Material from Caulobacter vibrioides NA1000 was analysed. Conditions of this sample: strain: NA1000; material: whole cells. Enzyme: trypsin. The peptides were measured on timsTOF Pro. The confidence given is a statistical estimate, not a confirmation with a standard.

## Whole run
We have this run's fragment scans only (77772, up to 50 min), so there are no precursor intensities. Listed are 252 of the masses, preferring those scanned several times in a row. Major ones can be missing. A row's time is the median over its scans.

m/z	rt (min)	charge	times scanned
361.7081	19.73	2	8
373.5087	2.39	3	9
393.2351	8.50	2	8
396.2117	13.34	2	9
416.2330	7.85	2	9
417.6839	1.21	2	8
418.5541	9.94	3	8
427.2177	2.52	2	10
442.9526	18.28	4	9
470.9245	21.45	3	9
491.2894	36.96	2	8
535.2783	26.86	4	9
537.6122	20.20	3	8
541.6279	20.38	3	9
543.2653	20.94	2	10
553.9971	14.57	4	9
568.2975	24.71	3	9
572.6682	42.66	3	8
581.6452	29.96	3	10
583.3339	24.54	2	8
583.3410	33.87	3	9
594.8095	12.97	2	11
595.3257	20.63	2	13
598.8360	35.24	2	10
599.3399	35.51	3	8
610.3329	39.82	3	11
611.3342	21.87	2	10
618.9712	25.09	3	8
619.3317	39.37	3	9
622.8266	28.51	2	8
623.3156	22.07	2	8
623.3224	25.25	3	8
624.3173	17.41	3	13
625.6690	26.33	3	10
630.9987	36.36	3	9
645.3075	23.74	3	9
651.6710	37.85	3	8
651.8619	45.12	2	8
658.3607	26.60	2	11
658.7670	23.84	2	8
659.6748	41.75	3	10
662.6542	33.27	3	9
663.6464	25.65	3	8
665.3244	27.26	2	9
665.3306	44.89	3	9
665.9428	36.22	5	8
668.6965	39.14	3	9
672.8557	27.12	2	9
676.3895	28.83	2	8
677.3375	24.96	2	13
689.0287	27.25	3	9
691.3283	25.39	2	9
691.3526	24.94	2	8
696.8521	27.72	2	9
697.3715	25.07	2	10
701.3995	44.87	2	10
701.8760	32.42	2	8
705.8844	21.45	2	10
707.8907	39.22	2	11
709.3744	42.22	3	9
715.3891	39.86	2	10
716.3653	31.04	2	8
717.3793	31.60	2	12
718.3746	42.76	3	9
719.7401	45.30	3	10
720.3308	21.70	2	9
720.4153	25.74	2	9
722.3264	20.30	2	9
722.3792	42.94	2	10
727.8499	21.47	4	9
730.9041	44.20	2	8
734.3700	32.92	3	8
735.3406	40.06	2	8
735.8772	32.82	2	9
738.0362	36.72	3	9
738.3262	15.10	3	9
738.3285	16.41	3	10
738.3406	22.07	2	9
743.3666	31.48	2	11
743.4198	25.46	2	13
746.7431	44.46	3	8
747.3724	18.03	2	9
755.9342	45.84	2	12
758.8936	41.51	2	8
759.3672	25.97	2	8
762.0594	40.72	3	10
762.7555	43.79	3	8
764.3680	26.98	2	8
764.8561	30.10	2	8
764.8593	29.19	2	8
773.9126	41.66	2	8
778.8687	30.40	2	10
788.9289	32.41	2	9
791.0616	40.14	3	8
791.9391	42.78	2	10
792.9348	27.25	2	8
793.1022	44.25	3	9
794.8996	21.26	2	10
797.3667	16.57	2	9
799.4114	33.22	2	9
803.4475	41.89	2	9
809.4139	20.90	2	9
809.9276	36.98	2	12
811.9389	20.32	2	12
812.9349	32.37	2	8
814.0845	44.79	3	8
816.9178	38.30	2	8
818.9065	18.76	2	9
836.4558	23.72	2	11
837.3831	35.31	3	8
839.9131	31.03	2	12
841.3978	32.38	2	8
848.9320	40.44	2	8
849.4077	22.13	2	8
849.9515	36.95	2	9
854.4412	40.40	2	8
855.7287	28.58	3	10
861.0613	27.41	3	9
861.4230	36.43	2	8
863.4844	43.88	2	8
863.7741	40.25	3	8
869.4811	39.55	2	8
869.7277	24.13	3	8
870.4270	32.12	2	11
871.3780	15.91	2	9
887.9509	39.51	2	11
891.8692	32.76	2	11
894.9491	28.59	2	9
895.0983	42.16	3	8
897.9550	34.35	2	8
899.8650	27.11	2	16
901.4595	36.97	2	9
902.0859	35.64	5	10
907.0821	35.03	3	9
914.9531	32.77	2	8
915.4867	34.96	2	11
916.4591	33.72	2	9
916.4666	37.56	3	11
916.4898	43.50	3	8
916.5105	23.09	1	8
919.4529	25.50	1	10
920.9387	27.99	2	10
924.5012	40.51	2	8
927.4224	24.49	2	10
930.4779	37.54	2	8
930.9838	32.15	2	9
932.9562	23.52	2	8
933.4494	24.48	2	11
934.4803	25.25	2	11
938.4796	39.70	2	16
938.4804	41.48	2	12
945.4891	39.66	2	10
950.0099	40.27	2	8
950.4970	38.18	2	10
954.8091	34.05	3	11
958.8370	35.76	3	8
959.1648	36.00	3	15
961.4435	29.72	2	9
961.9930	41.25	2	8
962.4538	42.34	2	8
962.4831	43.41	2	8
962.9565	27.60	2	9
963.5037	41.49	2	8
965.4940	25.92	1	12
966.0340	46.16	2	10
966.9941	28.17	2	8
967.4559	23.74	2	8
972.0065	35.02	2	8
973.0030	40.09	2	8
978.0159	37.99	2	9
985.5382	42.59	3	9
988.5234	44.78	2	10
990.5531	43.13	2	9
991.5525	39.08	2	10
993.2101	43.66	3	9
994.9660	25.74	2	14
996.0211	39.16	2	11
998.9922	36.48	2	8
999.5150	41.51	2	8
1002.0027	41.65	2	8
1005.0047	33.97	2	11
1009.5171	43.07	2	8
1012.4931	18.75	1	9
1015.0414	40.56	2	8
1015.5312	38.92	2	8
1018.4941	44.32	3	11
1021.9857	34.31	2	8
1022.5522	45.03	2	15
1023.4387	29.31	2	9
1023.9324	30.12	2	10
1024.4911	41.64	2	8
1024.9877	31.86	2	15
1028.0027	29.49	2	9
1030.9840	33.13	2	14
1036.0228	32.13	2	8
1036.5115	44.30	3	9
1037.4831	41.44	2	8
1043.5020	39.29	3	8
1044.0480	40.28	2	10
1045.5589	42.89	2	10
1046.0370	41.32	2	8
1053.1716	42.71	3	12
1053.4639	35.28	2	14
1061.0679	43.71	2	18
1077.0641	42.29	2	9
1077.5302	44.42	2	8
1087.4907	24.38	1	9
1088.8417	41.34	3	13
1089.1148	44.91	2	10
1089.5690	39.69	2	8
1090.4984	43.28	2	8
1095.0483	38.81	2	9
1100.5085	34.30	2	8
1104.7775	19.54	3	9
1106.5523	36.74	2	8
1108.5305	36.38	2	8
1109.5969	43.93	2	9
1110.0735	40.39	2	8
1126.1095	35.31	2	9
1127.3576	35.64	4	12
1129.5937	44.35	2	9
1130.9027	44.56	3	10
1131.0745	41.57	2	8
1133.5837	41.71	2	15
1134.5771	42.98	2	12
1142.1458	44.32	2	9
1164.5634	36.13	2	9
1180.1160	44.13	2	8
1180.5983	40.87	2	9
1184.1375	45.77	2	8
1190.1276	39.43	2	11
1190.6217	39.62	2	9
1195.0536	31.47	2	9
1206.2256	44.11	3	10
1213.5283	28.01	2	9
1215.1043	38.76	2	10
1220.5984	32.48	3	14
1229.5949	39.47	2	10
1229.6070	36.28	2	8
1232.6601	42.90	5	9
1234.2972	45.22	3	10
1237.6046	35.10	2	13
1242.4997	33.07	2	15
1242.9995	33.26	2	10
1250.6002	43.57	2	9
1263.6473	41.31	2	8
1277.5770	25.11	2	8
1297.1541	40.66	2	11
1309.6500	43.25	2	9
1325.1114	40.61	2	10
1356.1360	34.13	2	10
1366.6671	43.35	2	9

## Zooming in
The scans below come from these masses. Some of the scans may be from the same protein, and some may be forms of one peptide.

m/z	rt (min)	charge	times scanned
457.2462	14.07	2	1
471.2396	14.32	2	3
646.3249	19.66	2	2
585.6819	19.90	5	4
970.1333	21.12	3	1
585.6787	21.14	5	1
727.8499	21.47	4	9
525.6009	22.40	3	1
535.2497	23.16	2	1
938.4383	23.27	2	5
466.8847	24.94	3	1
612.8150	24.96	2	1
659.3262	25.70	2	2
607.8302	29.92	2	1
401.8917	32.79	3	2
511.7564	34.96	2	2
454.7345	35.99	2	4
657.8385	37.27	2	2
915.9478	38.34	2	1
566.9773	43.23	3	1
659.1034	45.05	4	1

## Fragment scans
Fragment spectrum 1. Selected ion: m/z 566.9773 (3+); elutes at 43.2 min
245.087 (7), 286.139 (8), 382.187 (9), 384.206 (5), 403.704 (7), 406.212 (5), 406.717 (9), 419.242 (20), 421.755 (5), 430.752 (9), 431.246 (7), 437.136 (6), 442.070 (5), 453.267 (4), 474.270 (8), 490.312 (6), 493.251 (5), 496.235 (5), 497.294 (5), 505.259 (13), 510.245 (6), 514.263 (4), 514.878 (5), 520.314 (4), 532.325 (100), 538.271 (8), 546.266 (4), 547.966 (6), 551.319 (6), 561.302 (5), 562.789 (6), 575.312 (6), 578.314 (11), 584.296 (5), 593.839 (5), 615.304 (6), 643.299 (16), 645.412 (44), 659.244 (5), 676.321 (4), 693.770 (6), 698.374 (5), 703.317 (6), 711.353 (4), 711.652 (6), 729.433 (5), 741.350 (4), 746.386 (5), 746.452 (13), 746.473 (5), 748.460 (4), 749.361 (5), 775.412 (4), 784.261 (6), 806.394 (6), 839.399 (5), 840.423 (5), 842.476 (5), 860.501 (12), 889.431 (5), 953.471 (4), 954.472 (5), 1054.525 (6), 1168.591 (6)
Fragment annotation: 419.242: y3 +LMR, 532.325: y4 +L, 645.412: y5 +L, 746.452: y6 +T, 860.501: y7 +N, 430.752: y7++, 496.235: b4, 643.299: b5 +F, 953.471: b8 +PVN, 1054.525: b9 +T, 584.296: b10++ +L, 729.433: y6-NH3, 842.476: y7-H2O, 421.755: y7-H2O++, 593.839: y10-NH3++, 615.304: a5, 561.302: precursor-NH3+++, 382.187: int. PHF
Best hit: FNPHFPVNTLLLMR
Chance of being right: 99%
Protein: 2-hydroxychromene-2-carboxylate isomerase (CCNA_00680, A0A0H3C7J7)

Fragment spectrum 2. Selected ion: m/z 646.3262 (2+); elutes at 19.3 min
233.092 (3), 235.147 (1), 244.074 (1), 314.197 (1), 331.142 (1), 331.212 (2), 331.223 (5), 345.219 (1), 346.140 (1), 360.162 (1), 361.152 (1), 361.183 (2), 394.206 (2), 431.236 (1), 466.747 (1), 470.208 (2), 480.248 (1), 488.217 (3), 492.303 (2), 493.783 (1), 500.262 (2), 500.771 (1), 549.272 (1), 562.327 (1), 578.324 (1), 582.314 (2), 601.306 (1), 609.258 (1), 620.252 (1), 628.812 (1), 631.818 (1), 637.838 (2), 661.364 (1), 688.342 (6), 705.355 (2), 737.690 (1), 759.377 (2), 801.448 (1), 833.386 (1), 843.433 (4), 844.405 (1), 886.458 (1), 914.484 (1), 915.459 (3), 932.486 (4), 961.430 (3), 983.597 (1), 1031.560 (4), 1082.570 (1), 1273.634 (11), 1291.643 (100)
Fragment annotation: 331.223: y2 +RR, 705.355: y6, 431.236: y8++ +GV, 932.486: y9 +A, 466.747: y9++, 1031.560: y10 +V, 360.162: b3 +EMV, 488.217: b5 +AG, 961.430: b10, 314.197: y2-NH3, 500.262: y4-NH3, 601.306: y5-NH3, 688.342: y6-NH3, 394.206: y7-NH3++, 843.433: y8-H2O, 914.484: y9-H2O, 915.459: y9-NH3, 470.208: b5-H2O, 233.092: a2, 1291.643: precursor
Best hit: EMVAGVSTADRR
Chance of being right: 99%
Protein: MuttS related protein (CCNA_03855, A0A0H3CCN6)

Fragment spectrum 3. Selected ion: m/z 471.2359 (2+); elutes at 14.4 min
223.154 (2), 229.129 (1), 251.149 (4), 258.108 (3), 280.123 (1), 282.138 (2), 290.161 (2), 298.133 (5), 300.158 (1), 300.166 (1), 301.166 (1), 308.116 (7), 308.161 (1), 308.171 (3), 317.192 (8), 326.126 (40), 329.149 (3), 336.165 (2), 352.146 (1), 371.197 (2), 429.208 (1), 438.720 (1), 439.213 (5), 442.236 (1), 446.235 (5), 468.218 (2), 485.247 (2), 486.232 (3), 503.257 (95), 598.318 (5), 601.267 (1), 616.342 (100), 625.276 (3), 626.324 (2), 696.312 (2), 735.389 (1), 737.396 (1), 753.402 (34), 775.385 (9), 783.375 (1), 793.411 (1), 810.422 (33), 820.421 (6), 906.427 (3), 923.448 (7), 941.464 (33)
Fragment annotation: 317.192: y3 +AAR, 446.235: y4 +E, 503.257: y5 +G, 616.342: y6 +L, 753.402: y7 +H, 810.422: y8 +G, 326.126: b3 +MGH, 439.213: b4 +L, 625.276: b6 +GE, 696.312: b7 +A, 229.129: y2-NH3, 300.166: y3-NH3, 429.208: y4-NH3, 485.247: y5-H2O, 486.232: y5-NH3, 300.158: y6-NH3++, 735.389: y7-H2O, 308.116: b3-H2O, 298.133: a3, 941.464: precursor, 223.154: int. HL-CO, 251.149: int. HL, 258.108: int. GEA, 308.171: int. GHL
Best hit: MGHLGEAAR
Chance of being right: 99%
Protein: NAD(P)H-quinone reductase (CCNA_00279, A0A0H3C375)

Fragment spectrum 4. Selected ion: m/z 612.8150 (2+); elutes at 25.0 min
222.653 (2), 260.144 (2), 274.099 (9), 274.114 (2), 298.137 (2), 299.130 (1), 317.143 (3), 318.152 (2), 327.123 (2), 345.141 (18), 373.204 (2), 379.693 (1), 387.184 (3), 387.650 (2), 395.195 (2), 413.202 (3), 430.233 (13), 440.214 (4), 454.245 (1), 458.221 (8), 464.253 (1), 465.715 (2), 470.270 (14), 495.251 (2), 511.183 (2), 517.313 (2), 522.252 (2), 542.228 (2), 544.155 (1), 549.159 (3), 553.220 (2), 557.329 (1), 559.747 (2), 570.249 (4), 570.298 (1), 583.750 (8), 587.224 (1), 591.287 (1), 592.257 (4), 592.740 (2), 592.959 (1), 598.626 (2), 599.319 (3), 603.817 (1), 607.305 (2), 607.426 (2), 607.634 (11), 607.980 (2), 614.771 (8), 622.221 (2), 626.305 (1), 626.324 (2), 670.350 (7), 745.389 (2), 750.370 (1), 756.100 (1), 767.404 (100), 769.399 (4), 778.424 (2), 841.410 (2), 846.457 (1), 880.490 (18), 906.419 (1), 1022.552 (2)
Fragment annotation: 470.270: y4, 599.319: y5 +E, 670.350: y6 +A, 767.404: y7 +P, 880.490: y8 +L, 1022.552: y10 +AA, 274.099: b3 +SDA, 345.141: b4 +A, 458.221: b5 +L, 626.305: b7 +PA, 750.370: y7-NH3, 440.214: b5-H2O, 317.143: a4, 603.817: precursor-H2O++, 298.137: int. PAE
Best hit: SDAALPAEPPTR
Chance of being right: 99%
Protein: MuttS related protein (CCNA_03855, A0A0H3CCN6)

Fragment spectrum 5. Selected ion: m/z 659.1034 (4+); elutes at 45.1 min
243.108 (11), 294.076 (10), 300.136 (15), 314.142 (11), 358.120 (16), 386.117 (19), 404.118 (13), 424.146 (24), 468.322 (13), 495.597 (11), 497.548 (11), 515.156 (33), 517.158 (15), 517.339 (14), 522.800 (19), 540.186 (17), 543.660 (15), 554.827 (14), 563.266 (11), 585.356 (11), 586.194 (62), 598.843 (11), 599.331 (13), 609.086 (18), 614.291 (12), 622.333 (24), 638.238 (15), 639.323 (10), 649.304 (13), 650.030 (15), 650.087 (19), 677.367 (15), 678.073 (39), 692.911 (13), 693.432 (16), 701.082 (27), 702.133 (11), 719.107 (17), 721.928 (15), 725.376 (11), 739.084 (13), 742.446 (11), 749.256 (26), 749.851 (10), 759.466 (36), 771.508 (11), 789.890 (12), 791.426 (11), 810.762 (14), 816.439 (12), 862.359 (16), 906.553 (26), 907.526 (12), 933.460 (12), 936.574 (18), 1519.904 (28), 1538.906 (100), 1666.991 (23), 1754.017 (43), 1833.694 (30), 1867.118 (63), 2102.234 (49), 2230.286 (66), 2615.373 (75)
Fragment annotation: 517.339: y4, 759.466: y6 +LE, 906.553: y7 +F, 1538.906: y13, 1666.991: y14 +K, 1754.017: y15 +S, 585.356: y15+++, 1867.118: y16 +I, 701.082: y18+++ +AY, 2230.286: y19 +E, 816.439: y21+++ +GC[Carbamidomethyl], 404.118: b4, 742.446: y6-NH3, 386.117: b4-H2O, 515.156: b5-H2O, 586.194: b6-H2O, 749.256: b7-H2O
Best hit: EGGC[Carbamidomethyl]EAYISKPISVVHFLETIKR
Chance of being right: 90%
Protein: Response regulator receiver protein DivK (divK, A0A0H3C9D0)

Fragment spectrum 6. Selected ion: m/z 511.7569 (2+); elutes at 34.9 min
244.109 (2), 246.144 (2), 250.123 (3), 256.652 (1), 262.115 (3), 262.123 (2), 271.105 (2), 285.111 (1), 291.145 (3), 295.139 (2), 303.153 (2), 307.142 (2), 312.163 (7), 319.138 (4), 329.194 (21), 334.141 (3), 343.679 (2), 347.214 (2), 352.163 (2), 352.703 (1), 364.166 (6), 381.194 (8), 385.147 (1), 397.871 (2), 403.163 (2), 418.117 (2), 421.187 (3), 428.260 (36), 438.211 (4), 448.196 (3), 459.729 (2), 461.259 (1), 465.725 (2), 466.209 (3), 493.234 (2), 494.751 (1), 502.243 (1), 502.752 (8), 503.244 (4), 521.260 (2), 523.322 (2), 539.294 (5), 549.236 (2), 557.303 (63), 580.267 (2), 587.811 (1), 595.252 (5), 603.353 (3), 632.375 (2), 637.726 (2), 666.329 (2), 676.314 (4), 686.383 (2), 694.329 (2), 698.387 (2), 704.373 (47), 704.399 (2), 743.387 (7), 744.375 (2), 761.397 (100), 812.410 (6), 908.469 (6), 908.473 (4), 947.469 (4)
Fragment annotation: 329.194: y3 +GPR, 428.260: y4 +V, 557.303: y5 +E, 704.373: y6 +F, 761.397: y7 +G, 381.194: y7++, 908.469: y8 +F, 262.115: b3 +GGF, 319.138: b4 +G, 466.209: b5 +F, 595.252: b6 +E, 694.329: b7 +V, 312.163: y3-NH3, 539.294: y5-H2O, 343.679: y6-H2O++, 743.387: y7-H2O, 744.375: y7-NH3, 947.469: y9-H2O, 244.109: b3-H2O, 448.196: b5-H2O, 676.314: b7-H2O, 291.145: a4, 438.211: a5, 666.329: a7, 502.752: precursor-H2O++, 503.244: precursor-NH3++, 334.141: int. GFE, 352.163: int. FGF
Best hit: GGFGFEVGPR
Chance of being right: 99%
Protein: NAD(P)H-quinone reductase (CCNA_00279, A0A0H3C375)

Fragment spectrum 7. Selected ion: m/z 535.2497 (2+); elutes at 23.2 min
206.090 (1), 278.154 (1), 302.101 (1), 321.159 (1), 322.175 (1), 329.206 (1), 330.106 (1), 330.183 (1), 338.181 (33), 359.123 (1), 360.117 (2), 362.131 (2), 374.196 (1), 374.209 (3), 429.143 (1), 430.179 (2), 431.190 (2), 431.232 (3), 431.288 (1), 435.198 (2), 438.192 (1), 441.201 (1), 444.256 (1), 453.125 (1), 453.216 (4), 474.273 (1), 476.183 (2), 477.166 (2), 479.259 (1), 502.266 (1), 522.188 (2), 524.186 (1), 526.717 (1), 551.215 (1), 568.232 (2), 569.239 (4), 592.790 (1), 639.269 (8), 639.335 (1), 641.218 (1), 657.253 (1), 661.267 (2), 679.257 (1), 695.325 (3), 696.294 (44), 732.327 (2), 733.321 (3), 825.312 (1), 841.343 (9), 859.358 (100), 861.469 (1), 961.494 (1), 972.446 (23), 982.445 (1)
Fragment annotation: 338.181: y2 +YR, 453.216: y3 +D, 568.232: y4 +D, 639.269: y5 +A, 696.294: y6 +G, 859.358: y7 +Y, 430.179: y7++, 972.446: y8 +I, 374.209: b3 +PIY, 431.232: b4 +G, 502.266: b5 +A, 732.327: b7 +DD, 321.159: y2-NH3, 435.198: y3-H2O, 551.215: y4-NH3, 679.257: y6-NH3, 841.343: y7-H2O, 474.273: a5, 302.101: int. ADD
Best hit: PIYGADDYR
Chance of being right: 99%
Protein: Stalk cross-band protein StpA (stpA, A0A0H3CCF8)

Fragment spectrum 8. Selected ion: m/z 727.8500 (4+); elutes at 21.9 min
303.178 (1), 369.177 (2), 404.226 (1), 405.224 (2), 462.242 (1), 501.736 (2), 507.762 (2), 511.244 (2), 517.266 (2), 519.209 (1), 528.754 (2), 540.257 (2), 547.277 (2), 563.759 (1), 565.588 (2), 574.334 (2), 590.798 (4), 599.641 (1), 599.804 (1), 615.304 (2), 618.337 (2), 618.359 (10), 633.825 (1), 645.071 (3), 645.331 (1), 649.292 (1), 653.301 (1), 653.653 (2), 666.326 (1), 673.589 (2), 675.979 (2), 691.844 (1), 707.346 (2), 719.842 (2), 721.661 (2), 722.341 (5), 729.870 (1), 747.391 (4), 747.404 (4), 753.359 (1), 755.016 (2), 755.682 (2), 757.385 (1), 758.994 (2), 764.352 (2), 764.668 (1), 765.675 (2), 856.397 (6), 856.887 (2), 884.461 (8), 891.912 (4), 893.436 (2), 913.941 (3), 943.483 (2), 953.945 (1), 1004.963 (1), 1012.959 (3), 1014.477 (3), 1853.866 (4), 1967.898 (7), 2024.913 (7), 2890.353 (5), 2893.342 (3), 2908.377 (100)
Fragment annotation: 303.178: y3 +GAR, 404.226: y4 +T, 618.359: y6 +TL, 747.404: y7 +E, 884.461: y8 +H, 856.397: b16++, 891.912: b17++ +A, 1853.866: b18 +A, 1967.898: b19 +N, 2024.913: b20 +G, 1012.959: b20++, 764.352: b22+++ +HE, 462.242: y9-H2O++, 590.798: y12-NH3++, 2908.377: precursor, 369.177: int. PEAA
Best hit: SMN[Deamidated]NVGRPTRPEAANDAANGHETLTGAR
Chance of being right: 20%
Other contenders: SMNN[Deamidated]VGRPTRPEAANDAANGHETLTGAR (confidence 15%); other (confidence 65%)
Protein: Probable glycine dehydrogenase (decarboxylating) subunit 2 (gcvPB, A0A0H3CCC5), if the peptide is right

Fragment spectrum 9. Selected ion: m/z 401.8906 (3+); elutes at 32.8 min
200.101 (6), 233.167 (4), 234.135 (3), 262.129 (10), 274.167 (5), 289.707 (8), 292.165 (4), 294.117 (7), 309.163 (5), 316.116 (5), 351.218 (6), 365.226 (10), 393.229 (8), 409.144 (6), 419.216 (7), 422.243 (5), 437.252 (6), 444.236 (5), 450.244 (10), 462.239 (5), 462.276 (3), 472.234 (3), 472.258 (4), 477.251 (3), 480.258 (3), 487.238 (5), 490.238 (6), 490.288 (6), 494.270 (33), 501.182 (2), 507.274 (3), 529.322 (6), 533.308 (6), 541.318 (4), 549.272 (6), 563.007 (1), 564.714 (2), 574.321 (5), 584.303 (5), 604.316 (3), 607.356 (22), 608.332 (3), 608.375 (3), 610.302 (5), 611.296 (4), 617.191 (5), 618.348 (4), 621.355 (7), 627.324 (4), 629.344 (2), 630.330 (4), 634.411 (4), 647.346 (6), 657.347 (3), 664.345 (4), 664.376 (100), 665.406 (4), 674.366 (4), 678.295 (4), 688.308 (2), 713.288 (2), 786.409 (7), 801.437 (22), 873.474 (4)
Fragment annotation: 393.229: y3 +AFR, 494.270: y4 +T, 607.356: y5 +L, 664.376: y6 +G, 801.437: y7 +H, 472.258: y9++ +AA, 477.251: y4-NH3, 647.346: y6-NH3, 233.167: a2
Best hit: FIAAHGLTAFR
Chance of being right: 99%
Protein: 2-hydroxychromene-2-carboxylate isomerase (CCNA_00680, A0A0H3C7J7)

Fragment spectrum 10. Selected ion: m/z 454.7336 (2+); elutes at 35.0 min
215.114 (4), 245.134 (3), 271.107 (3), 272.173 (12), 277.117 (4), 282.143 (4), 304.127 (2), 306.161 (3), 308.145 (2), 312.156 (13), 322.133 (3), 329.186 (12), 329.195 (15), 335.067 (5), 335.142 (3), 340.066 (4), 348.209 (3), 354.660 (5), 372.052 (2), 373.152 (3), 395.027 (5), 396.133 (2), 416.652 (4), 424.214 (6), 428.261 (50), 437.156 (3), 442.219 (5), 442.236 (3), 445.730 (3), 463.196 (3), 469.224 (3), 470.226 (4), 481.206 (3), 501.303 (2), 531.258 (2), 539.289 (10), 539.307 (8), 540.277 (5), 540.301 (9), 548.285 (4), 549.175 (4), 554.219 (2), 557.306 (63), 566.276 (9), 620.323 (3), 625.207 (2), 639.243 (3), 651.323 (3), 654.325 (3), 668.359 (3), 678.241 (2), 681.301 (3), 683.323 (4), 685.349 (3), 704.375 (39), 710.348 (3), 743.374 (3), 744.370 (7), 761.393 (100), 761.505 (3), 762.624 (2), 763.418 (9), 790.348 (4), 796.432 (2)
Relative to scan 6, this peptide measures about 114.05 Da lighter. Recurring here: scan 6's y3, y4, y5, y6 and y7. Shifted by that mass: scan 6's b6 to 481.206 (b4 here).
Fragment annotation: 272.173: y2 +PR, 329.195: y3 +G, 428.261: y4 +V, 557.306: y5 +E, 704.375: y6 +F, 761.393: y7 +G, 481.206: b4, 539.289: y5-H2O, 540.277: y5-NH3, 743.374: y7-H2O, 744.370: y7-NH3, 463.196: b4-H2O, 445.730: precursor-H2O++, 277.117: int. FE
Best hit: FGFEVGPR
Chance of being right: 99%
Protein: NAD(P)H-quinone reductase (CCNA_00279, A0A0H3C375)

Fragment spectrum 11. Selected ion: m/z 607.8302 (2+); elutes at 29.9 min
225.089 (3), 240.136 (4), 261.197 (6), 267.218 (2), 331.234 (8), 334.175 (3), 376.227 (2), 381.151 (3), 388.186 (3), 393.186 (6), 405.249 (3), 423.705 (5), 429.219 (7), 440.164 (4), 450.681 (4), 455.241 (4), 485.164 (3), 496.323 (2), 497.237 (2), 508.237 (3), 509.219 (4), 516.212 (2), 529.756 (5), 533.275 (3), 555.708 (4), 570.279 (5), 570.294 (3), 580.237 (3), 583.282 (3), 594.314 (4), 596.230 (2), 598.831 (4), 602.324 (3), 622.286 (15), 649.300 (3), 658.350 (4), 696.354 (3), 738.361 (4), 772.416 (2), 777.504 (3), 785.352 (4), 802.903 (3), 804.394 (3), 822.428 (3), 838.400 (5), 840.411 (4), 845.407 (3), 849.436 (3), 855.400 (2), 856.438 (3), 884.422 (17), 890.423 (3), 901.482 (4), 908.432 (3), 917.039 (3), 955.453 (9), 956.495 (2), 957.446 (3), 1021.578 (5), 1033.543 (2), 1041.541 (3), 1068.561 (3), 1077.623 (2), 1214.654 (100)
Fragment annotation: 331.234: y3 +ALK, 381.151: b4, 509.219: b6 +GA, 622.286: b7 +L, 785.352: b8 +Y, 393.186: b8++, 884.422: b9 +V, 955.453: b10 +A, 1068.561: b11 +L, 598.831: precursor-H2O++, 1214.654: precursor, 334.175: int. YVA
Best hit: HGGEGALYVALK
Chance of being right: 99%
Protein: MuttS related protein (CCNA_03855, A0A0H3CCN6)

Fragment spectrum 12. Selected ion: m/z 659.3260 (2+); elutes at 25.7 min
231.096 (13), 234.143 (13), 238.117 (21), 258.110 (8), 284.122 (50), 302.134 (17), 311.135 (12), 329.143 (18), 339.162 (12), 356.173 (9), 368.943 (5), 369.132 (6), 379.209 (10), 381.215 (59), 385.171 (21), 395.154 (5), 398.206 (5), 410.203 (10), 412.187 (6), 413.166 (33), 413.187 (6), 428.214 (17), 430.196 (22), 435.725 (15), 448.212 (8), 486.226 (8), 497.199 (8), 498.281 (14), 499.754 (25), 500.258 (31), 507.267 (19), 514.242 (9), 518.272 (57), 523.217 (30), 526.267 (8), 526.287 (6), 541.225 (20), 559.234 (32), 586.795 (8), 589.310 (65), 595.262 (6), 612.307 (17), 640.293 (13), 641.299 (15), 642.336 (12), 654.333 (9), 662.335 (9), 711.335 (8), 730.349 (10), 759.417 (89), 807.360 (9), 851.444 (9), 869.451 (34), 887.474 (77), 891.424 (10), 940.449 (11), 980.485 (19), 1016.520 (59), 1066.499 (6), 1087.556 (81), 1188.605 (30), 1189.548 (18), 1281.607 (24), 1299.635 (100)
Fragment annotation: 234.143: y2 +SK, 381.215: y3 +F, 518.272: y4 +H, 589.310: y5 +A, 759.417: y7 +VA, 887.474: y8 +Q, 1016.520: y9 +E, 1087.556: y10 +A, 1188.605: y11 +T, 231.096: b2 +ET, 302.134: b3 +A, 559.234: b5 +EQ, 500.258: y4-H2O, 642.336: y6-H2O, 869.451: y8-H2O, 435.725: y8-NH3++, 499.754: y9-H2O++, 284.122: b3-H2O, 413.166: b4-H2O, 541.225: b5-H2O, 640.293: b6-H2O, 711.335: b7-H2O, 1066.499: b10-H2O, 258.110: int. EQ, 356.173: int. AHF, 379.209: int. VAAH, 428.214: int. AEQV, 430.196: int. TAEQ
Best hit: ETAEQVAAHFSK
Chance of being right: 99%
Protein: Phosphohistidine phosphatase SixA (sixA, A0A0H3C5R5)

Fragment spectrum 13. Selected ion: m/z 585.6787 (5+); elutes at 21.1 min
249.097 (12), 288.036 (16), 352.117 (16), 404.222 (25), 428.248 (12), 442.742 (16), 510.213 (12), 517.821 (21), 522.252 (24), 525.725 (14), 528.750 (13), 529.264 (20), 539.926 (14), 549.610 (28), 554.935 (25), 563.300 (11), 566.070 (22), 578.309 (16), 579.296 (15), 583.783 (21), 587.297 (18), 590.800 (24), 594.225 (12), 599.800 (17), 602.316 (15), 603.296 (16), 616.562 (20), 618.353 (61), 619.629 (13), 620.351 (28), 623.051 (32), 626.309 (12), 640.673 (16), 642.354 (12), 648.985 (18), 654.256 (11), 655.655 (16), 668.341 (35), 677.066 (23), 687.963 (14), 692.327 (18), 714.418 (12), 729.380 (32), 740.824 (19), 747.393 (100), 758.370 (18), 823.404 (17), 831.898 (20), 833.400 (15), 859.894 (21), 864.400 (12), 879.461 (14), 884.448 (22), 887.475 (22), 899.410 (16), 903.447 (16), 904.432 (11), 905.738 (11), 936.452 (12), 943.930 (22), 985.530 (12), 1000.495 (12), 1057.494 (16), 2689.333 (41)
Fragment annotation: 404.222: y4, 618.353: y6 +TL, 747.393: y7 +E, 884.448: y8 +H, 528.750: y10++ +N[Deamidated]G, 899.410: b17++, 729.380: y7-H2O
Best hit: SM[Oxidation]NNVGRPTRPEAANDAAN[Deamidated]GHETLTGAR
Chance of being right: 75%
Other contenders: other (confidence 25%)
Protein: Probable glycine dehydrogenase (decarboxylating) subunit 2 (gcvPB, A0A0H3CCC5), if the peptide is right

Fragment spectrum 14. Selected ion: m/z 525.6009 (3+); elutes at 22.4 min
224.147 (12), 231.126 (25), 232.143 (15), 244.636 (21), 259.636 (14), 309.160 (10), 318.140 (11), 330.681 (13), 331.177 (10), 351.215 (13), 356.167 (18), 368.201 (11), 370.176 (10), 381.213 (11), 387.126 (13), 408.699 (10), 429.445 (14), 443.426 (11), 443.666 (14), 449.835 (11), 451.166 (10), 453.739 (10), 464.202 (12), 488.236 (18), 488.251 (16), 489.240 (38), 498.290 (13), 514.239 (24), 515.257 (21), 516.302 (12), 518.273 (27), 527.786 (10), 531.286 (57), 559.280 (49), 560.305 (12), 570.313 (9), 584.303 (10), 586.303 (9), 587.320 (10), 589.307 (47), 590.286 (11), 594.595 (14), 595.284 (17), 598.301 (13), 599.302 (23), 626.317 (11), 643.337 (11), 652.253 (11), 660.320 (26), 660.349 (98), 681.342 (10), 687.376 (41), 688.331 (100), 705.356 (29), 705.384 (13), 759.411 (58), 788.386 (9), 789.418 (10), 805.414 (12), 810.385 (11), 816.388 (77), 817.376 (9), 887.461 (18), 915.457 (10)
Relative to scan 12, the neutral mass is about 257.14 Da heavier. The peaks in common include that scan's y3, y4, y5, y7 and y8. Shifted by that mass: scan 12's b2 to 488.251 (b4 here), b3 to 559.280 (b5 here), b5 to 816.388 (b7 here).
Fragment annotation: 381.213: y3 +FSK, 518.273: y4 +H, 259.636: y4++, 589.307: y5 +A, 660.349: y6 +A, 330.681: y6++, 759.411: y7 +V, 887.461: y8 +Q, 488.251: b4, 559.280: b5 +A, 688.331: b6 +E, 816.388: b7 +Q, 408.699: b7++, 915.457: b8 +V, 370.176: b3-NH3, 531.286: a5, 788.386: a7
Best hit: TRETAEQVAAHFSK
Chance of being right: 99%
Protein: Phosphohistidine phosphatase SixA (sixA, A0A0H3C5R5)

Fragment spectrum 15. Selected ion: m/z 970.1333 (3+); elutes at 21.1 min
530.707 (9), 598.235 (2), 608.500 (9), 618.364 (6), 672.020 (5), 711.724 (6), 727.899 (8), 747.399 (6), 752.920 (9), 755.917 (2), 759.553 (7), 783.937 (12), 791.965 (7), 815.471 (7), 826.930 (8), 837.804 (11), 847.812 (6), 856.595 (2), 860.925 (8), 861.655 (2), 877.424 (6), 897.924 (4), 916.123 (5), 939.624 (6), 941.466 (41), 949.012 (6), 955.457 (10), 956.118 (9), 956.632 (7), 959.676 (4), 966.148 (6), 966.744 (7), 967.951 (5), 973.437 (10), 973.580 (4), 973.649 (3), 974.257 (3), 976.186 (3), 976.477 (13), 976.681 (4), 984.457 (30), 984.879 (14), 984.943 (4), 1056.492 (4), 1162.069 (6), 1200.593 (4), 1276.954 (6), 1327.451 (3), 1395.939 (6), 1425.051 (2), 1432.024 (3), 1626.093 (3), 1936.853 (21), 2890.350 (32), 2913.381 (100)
Fragment annotation: 618.364: y6, 747.399: y7 +E, 941.466: y9 +GH, 1056.492: y10 +N[Deamidated], 976.477: y19++, 984.457: b19++, 967.951: y19-NH3++
Best hit: SMNNVGRPTRPEAANDAAN[Deamidated]GHETLTGAR
Chance of being right: 55%
Other contenders: other (confidence 45%)
Protein: Probable glycine dehydrogenase (decarboxylating) subunit 2 (gcvPB, A0A0H3CCC5), if the peptide is right

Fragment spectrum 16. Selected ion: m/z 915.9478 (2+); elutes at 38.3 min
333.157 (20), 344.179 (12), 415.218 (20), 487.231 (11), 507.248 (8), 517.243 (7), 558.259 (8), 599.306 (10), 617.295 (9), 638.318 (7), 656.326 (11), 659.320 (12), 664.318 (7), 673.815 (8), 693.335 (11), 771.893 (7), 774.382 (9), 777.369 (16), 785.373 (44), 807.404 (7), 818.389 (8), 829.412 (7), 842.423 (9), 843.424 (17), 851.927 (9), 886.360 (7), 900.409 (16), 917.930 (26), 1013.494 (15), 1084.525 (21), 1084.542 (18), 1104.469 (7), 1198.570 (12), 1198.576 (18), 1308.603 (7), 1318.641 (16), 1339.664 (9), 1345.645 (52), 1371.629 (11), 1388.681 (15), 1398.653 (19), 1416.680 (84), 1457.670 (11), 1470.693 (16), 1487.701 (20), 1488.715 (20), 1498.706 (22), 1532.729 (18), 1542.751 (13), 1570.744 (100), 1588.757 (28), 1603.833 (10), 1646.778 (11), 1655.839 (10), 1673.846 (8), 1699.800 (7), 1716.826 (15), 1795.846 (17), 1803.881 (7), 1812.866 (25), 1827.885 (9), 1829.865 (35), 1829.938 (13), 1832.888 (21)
Fragment annotation: -
Best hit: unknown

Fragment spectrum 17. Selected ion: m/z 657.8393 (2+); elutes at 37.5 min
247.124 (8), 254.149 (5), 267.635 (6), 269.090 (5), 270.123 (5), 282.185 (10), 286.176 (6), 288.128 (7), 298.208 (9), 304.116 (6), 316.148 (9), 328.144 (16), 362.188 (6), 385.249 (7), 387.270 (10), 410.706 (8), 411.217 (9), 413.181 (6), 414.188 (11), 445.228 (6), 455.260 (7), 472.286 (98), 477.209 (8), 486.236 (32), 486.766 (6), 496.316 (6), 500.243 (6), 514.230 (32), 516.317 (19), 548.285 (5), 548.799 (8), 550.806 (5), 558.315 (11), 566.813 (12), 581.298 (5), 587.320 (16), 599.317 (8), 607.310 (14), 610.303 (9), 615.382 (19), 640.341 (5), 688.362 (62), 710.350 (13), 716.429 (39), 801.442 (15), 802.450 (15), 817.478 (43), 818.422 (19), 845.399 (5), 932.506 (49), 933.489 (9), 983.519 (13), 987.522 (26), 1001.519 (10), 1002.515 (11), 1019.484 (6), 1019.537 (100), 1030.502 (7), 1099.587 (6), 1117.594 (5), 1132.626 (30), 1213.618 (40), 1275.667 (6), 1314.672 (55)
Fragment annotation: 472.286: y4, 587.320: y5 +D, 688.362: y6 +T, 801.442: y7 +L, 987.522: y8 +W, 1213.618: y10 +PE, 607.310: y10++, 328.144: b3 +TPE, 514.230: b4 +W, 455.260: y4-NH3, 710.350: b6-H2O, 486.236: a4, 1314.672: precursor, 413.181: int. PEW, 802.450: y7 iso1
Best hit: TPEWLTDPSLR
Chance of being right: 99%
Protein: MuttS related protein (CCNA_03855, A0A0H3CCN6)

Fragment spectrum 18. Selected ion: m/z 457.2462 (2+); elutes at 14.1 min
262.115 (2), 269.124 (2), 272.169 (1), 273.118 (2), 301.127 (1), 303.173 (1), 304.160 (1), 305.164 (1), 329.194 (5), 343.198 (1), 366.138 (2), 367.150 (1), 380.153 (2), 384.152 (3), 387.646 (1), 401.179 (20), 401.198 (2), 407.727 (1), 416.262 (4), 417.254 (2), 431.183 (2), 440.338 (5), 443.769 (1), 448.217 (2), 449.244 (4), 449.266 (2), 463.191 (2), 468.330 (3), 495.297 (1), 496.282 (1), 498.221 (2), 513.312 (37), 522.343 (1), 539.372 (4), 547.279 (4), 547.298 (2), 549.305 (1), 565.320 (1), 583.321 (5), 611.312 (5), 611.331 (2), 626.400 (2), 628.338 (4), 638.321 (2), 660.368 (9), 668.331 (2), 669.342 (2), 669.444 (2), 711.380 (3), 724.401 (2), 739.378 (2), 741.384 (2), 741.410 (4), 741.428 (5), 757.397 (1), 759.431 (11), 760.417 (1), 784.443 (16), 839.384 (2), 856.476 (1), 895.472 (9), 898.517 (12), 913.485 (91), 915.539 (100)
Fragment annotation: 303.173: y3 +GAR, 416.262: y4 +I, 513.312: y5 +P, 628.338: y6 +D, 784.443: y7 +R, 401.179: b3 +ERD, 498.221: b4 +P, 611.312: b5 +I, 668.331: b6 +G, 739.378: b7 +A, 496.282: y5-NH3, 269.124: b2-NH3, 384.152: b3-NH3, 583.321: a5, 711.380: a7, 913.485: precursor
Best hit: ERDPIGAR
Chance of being right: 99%
Protein: MuttS related protein (CCNA_03855, A0A0H3CCN6)

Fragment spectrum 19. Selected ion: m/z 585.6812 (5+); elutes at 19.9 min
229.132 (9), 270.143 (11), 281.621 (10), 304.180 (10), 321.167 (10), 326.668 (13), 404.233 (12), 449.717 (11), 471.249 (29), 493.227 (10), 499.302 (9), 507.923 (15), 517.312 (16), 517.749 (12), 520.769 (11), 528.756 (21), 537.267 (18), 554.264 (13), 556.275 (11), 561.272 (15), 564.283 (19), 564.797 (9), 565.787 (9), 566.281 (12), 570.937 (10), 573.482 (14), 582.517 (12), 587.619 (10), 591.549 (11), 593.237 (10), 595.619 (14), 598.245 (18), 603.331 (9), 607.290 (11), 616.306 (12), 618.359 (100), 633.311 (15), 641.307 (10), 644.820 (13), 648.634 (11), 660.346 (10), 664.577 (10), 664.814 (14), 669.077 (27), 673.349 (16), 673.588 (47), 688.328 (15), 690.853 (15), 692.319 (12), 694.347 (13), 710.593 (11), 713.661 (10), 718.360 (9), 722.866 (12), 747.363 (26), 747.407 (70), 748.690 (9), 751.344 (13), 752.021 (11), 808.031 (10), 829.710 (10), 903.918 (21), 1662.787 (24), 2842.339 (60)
Fragment annotation: 404.233: y4, 517.312: y5 +L, 618.359: y6 +T, 747.407: y7 +E, 471.249: y9++ +GH, 528.756: y10++ +N[Deamidated], 564.283: y11++ +A, 229.132: y2-NH3, 499.302: y5-H2O, 556.275: b10-H2O++
Best hit: SM[Oxidation]NNVGRPTRPEAANDAAN[Deamidated]GHETLTGAR
Chance of being right: 85%
Other contenders: other (confidence 15%)
Protein: Probable glycine dehydrogenase (decarboxylating) subunit 2 (gcvPB, A0A0H3CCC5)

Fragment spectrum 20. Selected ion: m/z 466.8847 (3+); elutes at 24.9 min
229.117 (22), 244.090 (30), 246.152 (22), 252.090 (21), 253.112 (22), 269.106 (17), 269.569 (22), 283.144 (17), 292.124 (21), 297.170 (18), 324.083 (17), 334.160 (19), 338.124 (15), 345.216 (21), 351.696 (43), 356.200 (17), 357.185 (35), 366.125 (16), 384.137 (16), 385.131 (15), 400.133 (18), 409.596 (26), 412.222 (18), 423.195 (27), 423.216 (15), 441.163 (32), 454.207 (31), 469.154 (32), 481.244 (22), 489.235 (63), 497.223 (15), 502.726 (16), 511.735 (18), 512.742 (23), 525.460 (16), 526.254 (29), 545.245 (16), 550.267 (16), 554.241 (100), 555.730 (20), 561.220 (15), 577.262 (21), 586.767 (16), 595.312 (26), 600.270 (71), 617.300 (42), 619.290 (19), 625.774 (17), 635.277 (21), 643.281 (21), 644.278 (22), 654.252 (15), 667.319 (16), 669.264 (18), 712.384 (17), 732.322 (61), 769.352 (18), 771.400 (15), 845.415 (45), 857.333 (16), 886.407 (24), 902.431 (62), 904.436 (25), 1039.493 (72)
Fragment annotation: 246.152: y2 +AR, 489.235: y4 +DQ, 617.300: y5 +Q, 732.322: y6 +D, 845.415: y7 +L, 423.216: y7++, 902.431: y8 +G, 1039.493: y9 +H, 643.281: y11++ +DM, 229.117: b2 +LD, 497.223: b4 +MH, 554.241: b5 +G, 667.319: b6 +L, 334.160: b6++, 577.262: b10++, 357.185: y3-NH3, 600.270: y5-NH3, 511.735: y9-NH3++, 244.090: int. DQ, 269.106: int. MH, 423.195: int. HGLD
Best hit: LDMHGLDQDQAR
Chance of being right: 99%
Protein: MuttS related protein (CCNA_03855, A0A0H3CCN6)

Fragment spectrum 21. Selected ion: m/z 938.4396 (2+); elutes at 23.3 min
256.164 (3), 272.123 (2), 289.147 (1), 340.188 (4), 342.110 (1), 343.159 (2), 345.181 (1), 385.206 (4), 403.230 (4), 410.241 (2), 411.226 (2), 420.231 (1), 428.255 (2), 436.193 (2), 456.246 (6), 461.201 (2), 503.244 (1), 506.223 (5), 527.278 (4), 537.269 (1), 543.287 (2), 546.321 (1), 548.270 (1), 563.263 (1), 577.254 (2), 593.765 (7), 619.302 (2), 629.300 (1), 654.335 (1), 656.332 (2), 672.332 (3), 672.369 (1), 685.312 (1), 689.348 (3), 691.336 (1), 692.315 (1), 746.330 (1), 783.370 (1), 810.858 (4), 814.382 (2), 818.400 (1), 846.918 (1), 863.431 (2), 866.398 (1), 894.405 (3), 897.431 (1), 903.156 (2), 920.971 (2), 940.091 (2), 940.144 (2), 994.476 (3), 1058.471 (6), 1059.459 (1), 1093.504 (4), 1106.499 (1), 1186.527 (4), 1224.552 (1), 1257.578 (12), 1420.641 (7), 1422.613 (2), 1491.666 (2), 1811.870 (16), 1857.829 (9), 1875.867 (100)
Fragment annotation: 403.230: y3 +EVR, 654.335: y6 +GGH, 783.370: y7 +E, 1058.471: y10 +GAM[Oxidation], 1186.527: y11 +Q, 593.765: y11++, 1257.578: y12 +A, 1420.641: y13 +Y, 1491.666: y14 +A, 746.330: y14++, 810.858: y15++ +E, 256.164: b3 +ALA, 385.206: b4 +E, 456.246: b5 +A, 619.302: b6 +Y, 818.400: b8 +AQ, 1093.504: b11 +GAM[Oxidation], 994.476: y10-CH4SO, 894.405: y17-NH3++, 672.332: b7-H2O, 1875.867: precursor, 272.123: int. AEA
Best hit: ALAEAYAQGAM[Oxidation]EGGHEVR
Chance of being right: 99%
Protein: NAD(P)H-quinone reductase (CCNA_00279, A0A0H3C375)

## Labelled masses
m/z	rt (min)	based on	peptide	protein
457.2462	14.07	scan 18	ERDPIGAR	MuttS related protein (A0A0H3CCN6)
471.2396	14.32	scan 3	MGHLGEAAR	NAD(P)H-quinone reductase (A0A0H3C375)
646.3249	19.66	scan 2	EMVAGVSTADRR	MuttS related protein (A0A0H3CCN6)
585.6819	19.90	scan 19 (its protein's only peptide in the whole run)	SM[Oxidation]NNVGRPTRPEAANDAAN[Deamidated]GHETLTGAR	gcvPB (rests on one peptide)
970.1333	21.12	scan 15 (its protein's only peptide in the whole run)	SMNNVGRPTRPEAANDAAN[Deamidated]GHETLTGAR (uncertain)	gcvPB, if the peptide is right (rests on one peptide)
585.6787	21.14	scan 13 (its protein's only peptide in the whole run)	SM[Oxidation]NNVGRPTRPEAANDAAN[Deamidated]GHETLTGAR (uncertain)	gcvPB, if the peptide is right (rests on one peptide)
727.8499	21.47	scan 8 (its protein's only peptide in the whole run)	SMN[Deamidated]NVGRPTRPEAANDAANGHETLTGAR (only a guess)	gcvPB, if the peptide is right (rests on one peptide)
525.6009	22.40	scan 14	TRETAEQVAAHFSK	sixA
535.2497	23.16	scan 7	PIYGADDYR	stpA
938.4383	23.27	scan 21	ALAEAYAQGAM[Oxidation]EGGHEVR	NAD(P)H-quinone reductase (A0A0H3C375)
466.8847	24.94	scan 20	LDMHGLDQDQAR	MuttS related protein (A0A0H3CCN6)
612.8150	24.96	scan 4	SDAALPAEPPTR	MuttS related protein (A0A0H3CCN6)
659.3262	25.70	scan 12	ETAEQVAAHFSK	sixA
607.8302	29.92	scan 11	HGGEGALYVALK	MuttS related protein (A0A0H3CCN6)
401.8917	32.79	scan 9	FIAAHGLTAFR	2-hydroxychromene-2-carboxylate isomerase (A0A0H3C7J7)
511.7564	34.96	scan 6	GGFGFEVGPR	NAD(P)H-quinone reductase (A0A0H3C375)
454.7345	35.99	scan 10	FGFEVGPR	NAD(P)H-quinone reductase (A0A0H3C375)
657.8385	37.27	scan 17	TPEWLTDPSLR	MuttS related protein (A0A0H3CCN6)
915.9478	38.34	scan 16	unlabelled	-
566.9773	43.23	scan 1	FNPHFPVNTLLLMR	2-hydroxychromene-2-carboxylate isomerase (A0A0H3C7J7)
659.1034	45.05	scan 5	EGGC[Carbamidomethyl]EAYISKPISVVHFLETIKR	divK

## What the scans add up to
- Scans 1 and 9: 2 peptides of 2-hydroxychromene-2-carboxylate isomerase (CCNA_00680, A0A0H3C7J7). These scans cover residues 84-108 of its 211 residues.
- Scans 2, 4, 11, 17, 18 and 20: 6 peptides of MuttS related protein (CCNA_03855, A0A0H3CCN6). These scans cover residues 46-57, 97-116 and 152-186 of its 189 residues.
- Scans 3, 6, 10 and 21: 4 peptides of NAD(P)H-quinone reductase (CCNA_00279, A0A0H3C375). These scans cover residues 25-42, 107-116 and 188-196 of its 196 residues.
- Scans 12 and 14: 2 peptides of Phosphohistidine phosphatase SixA (sixA, A0A0H3C5R5). These scans cover residues 59-72 of its 170 residues.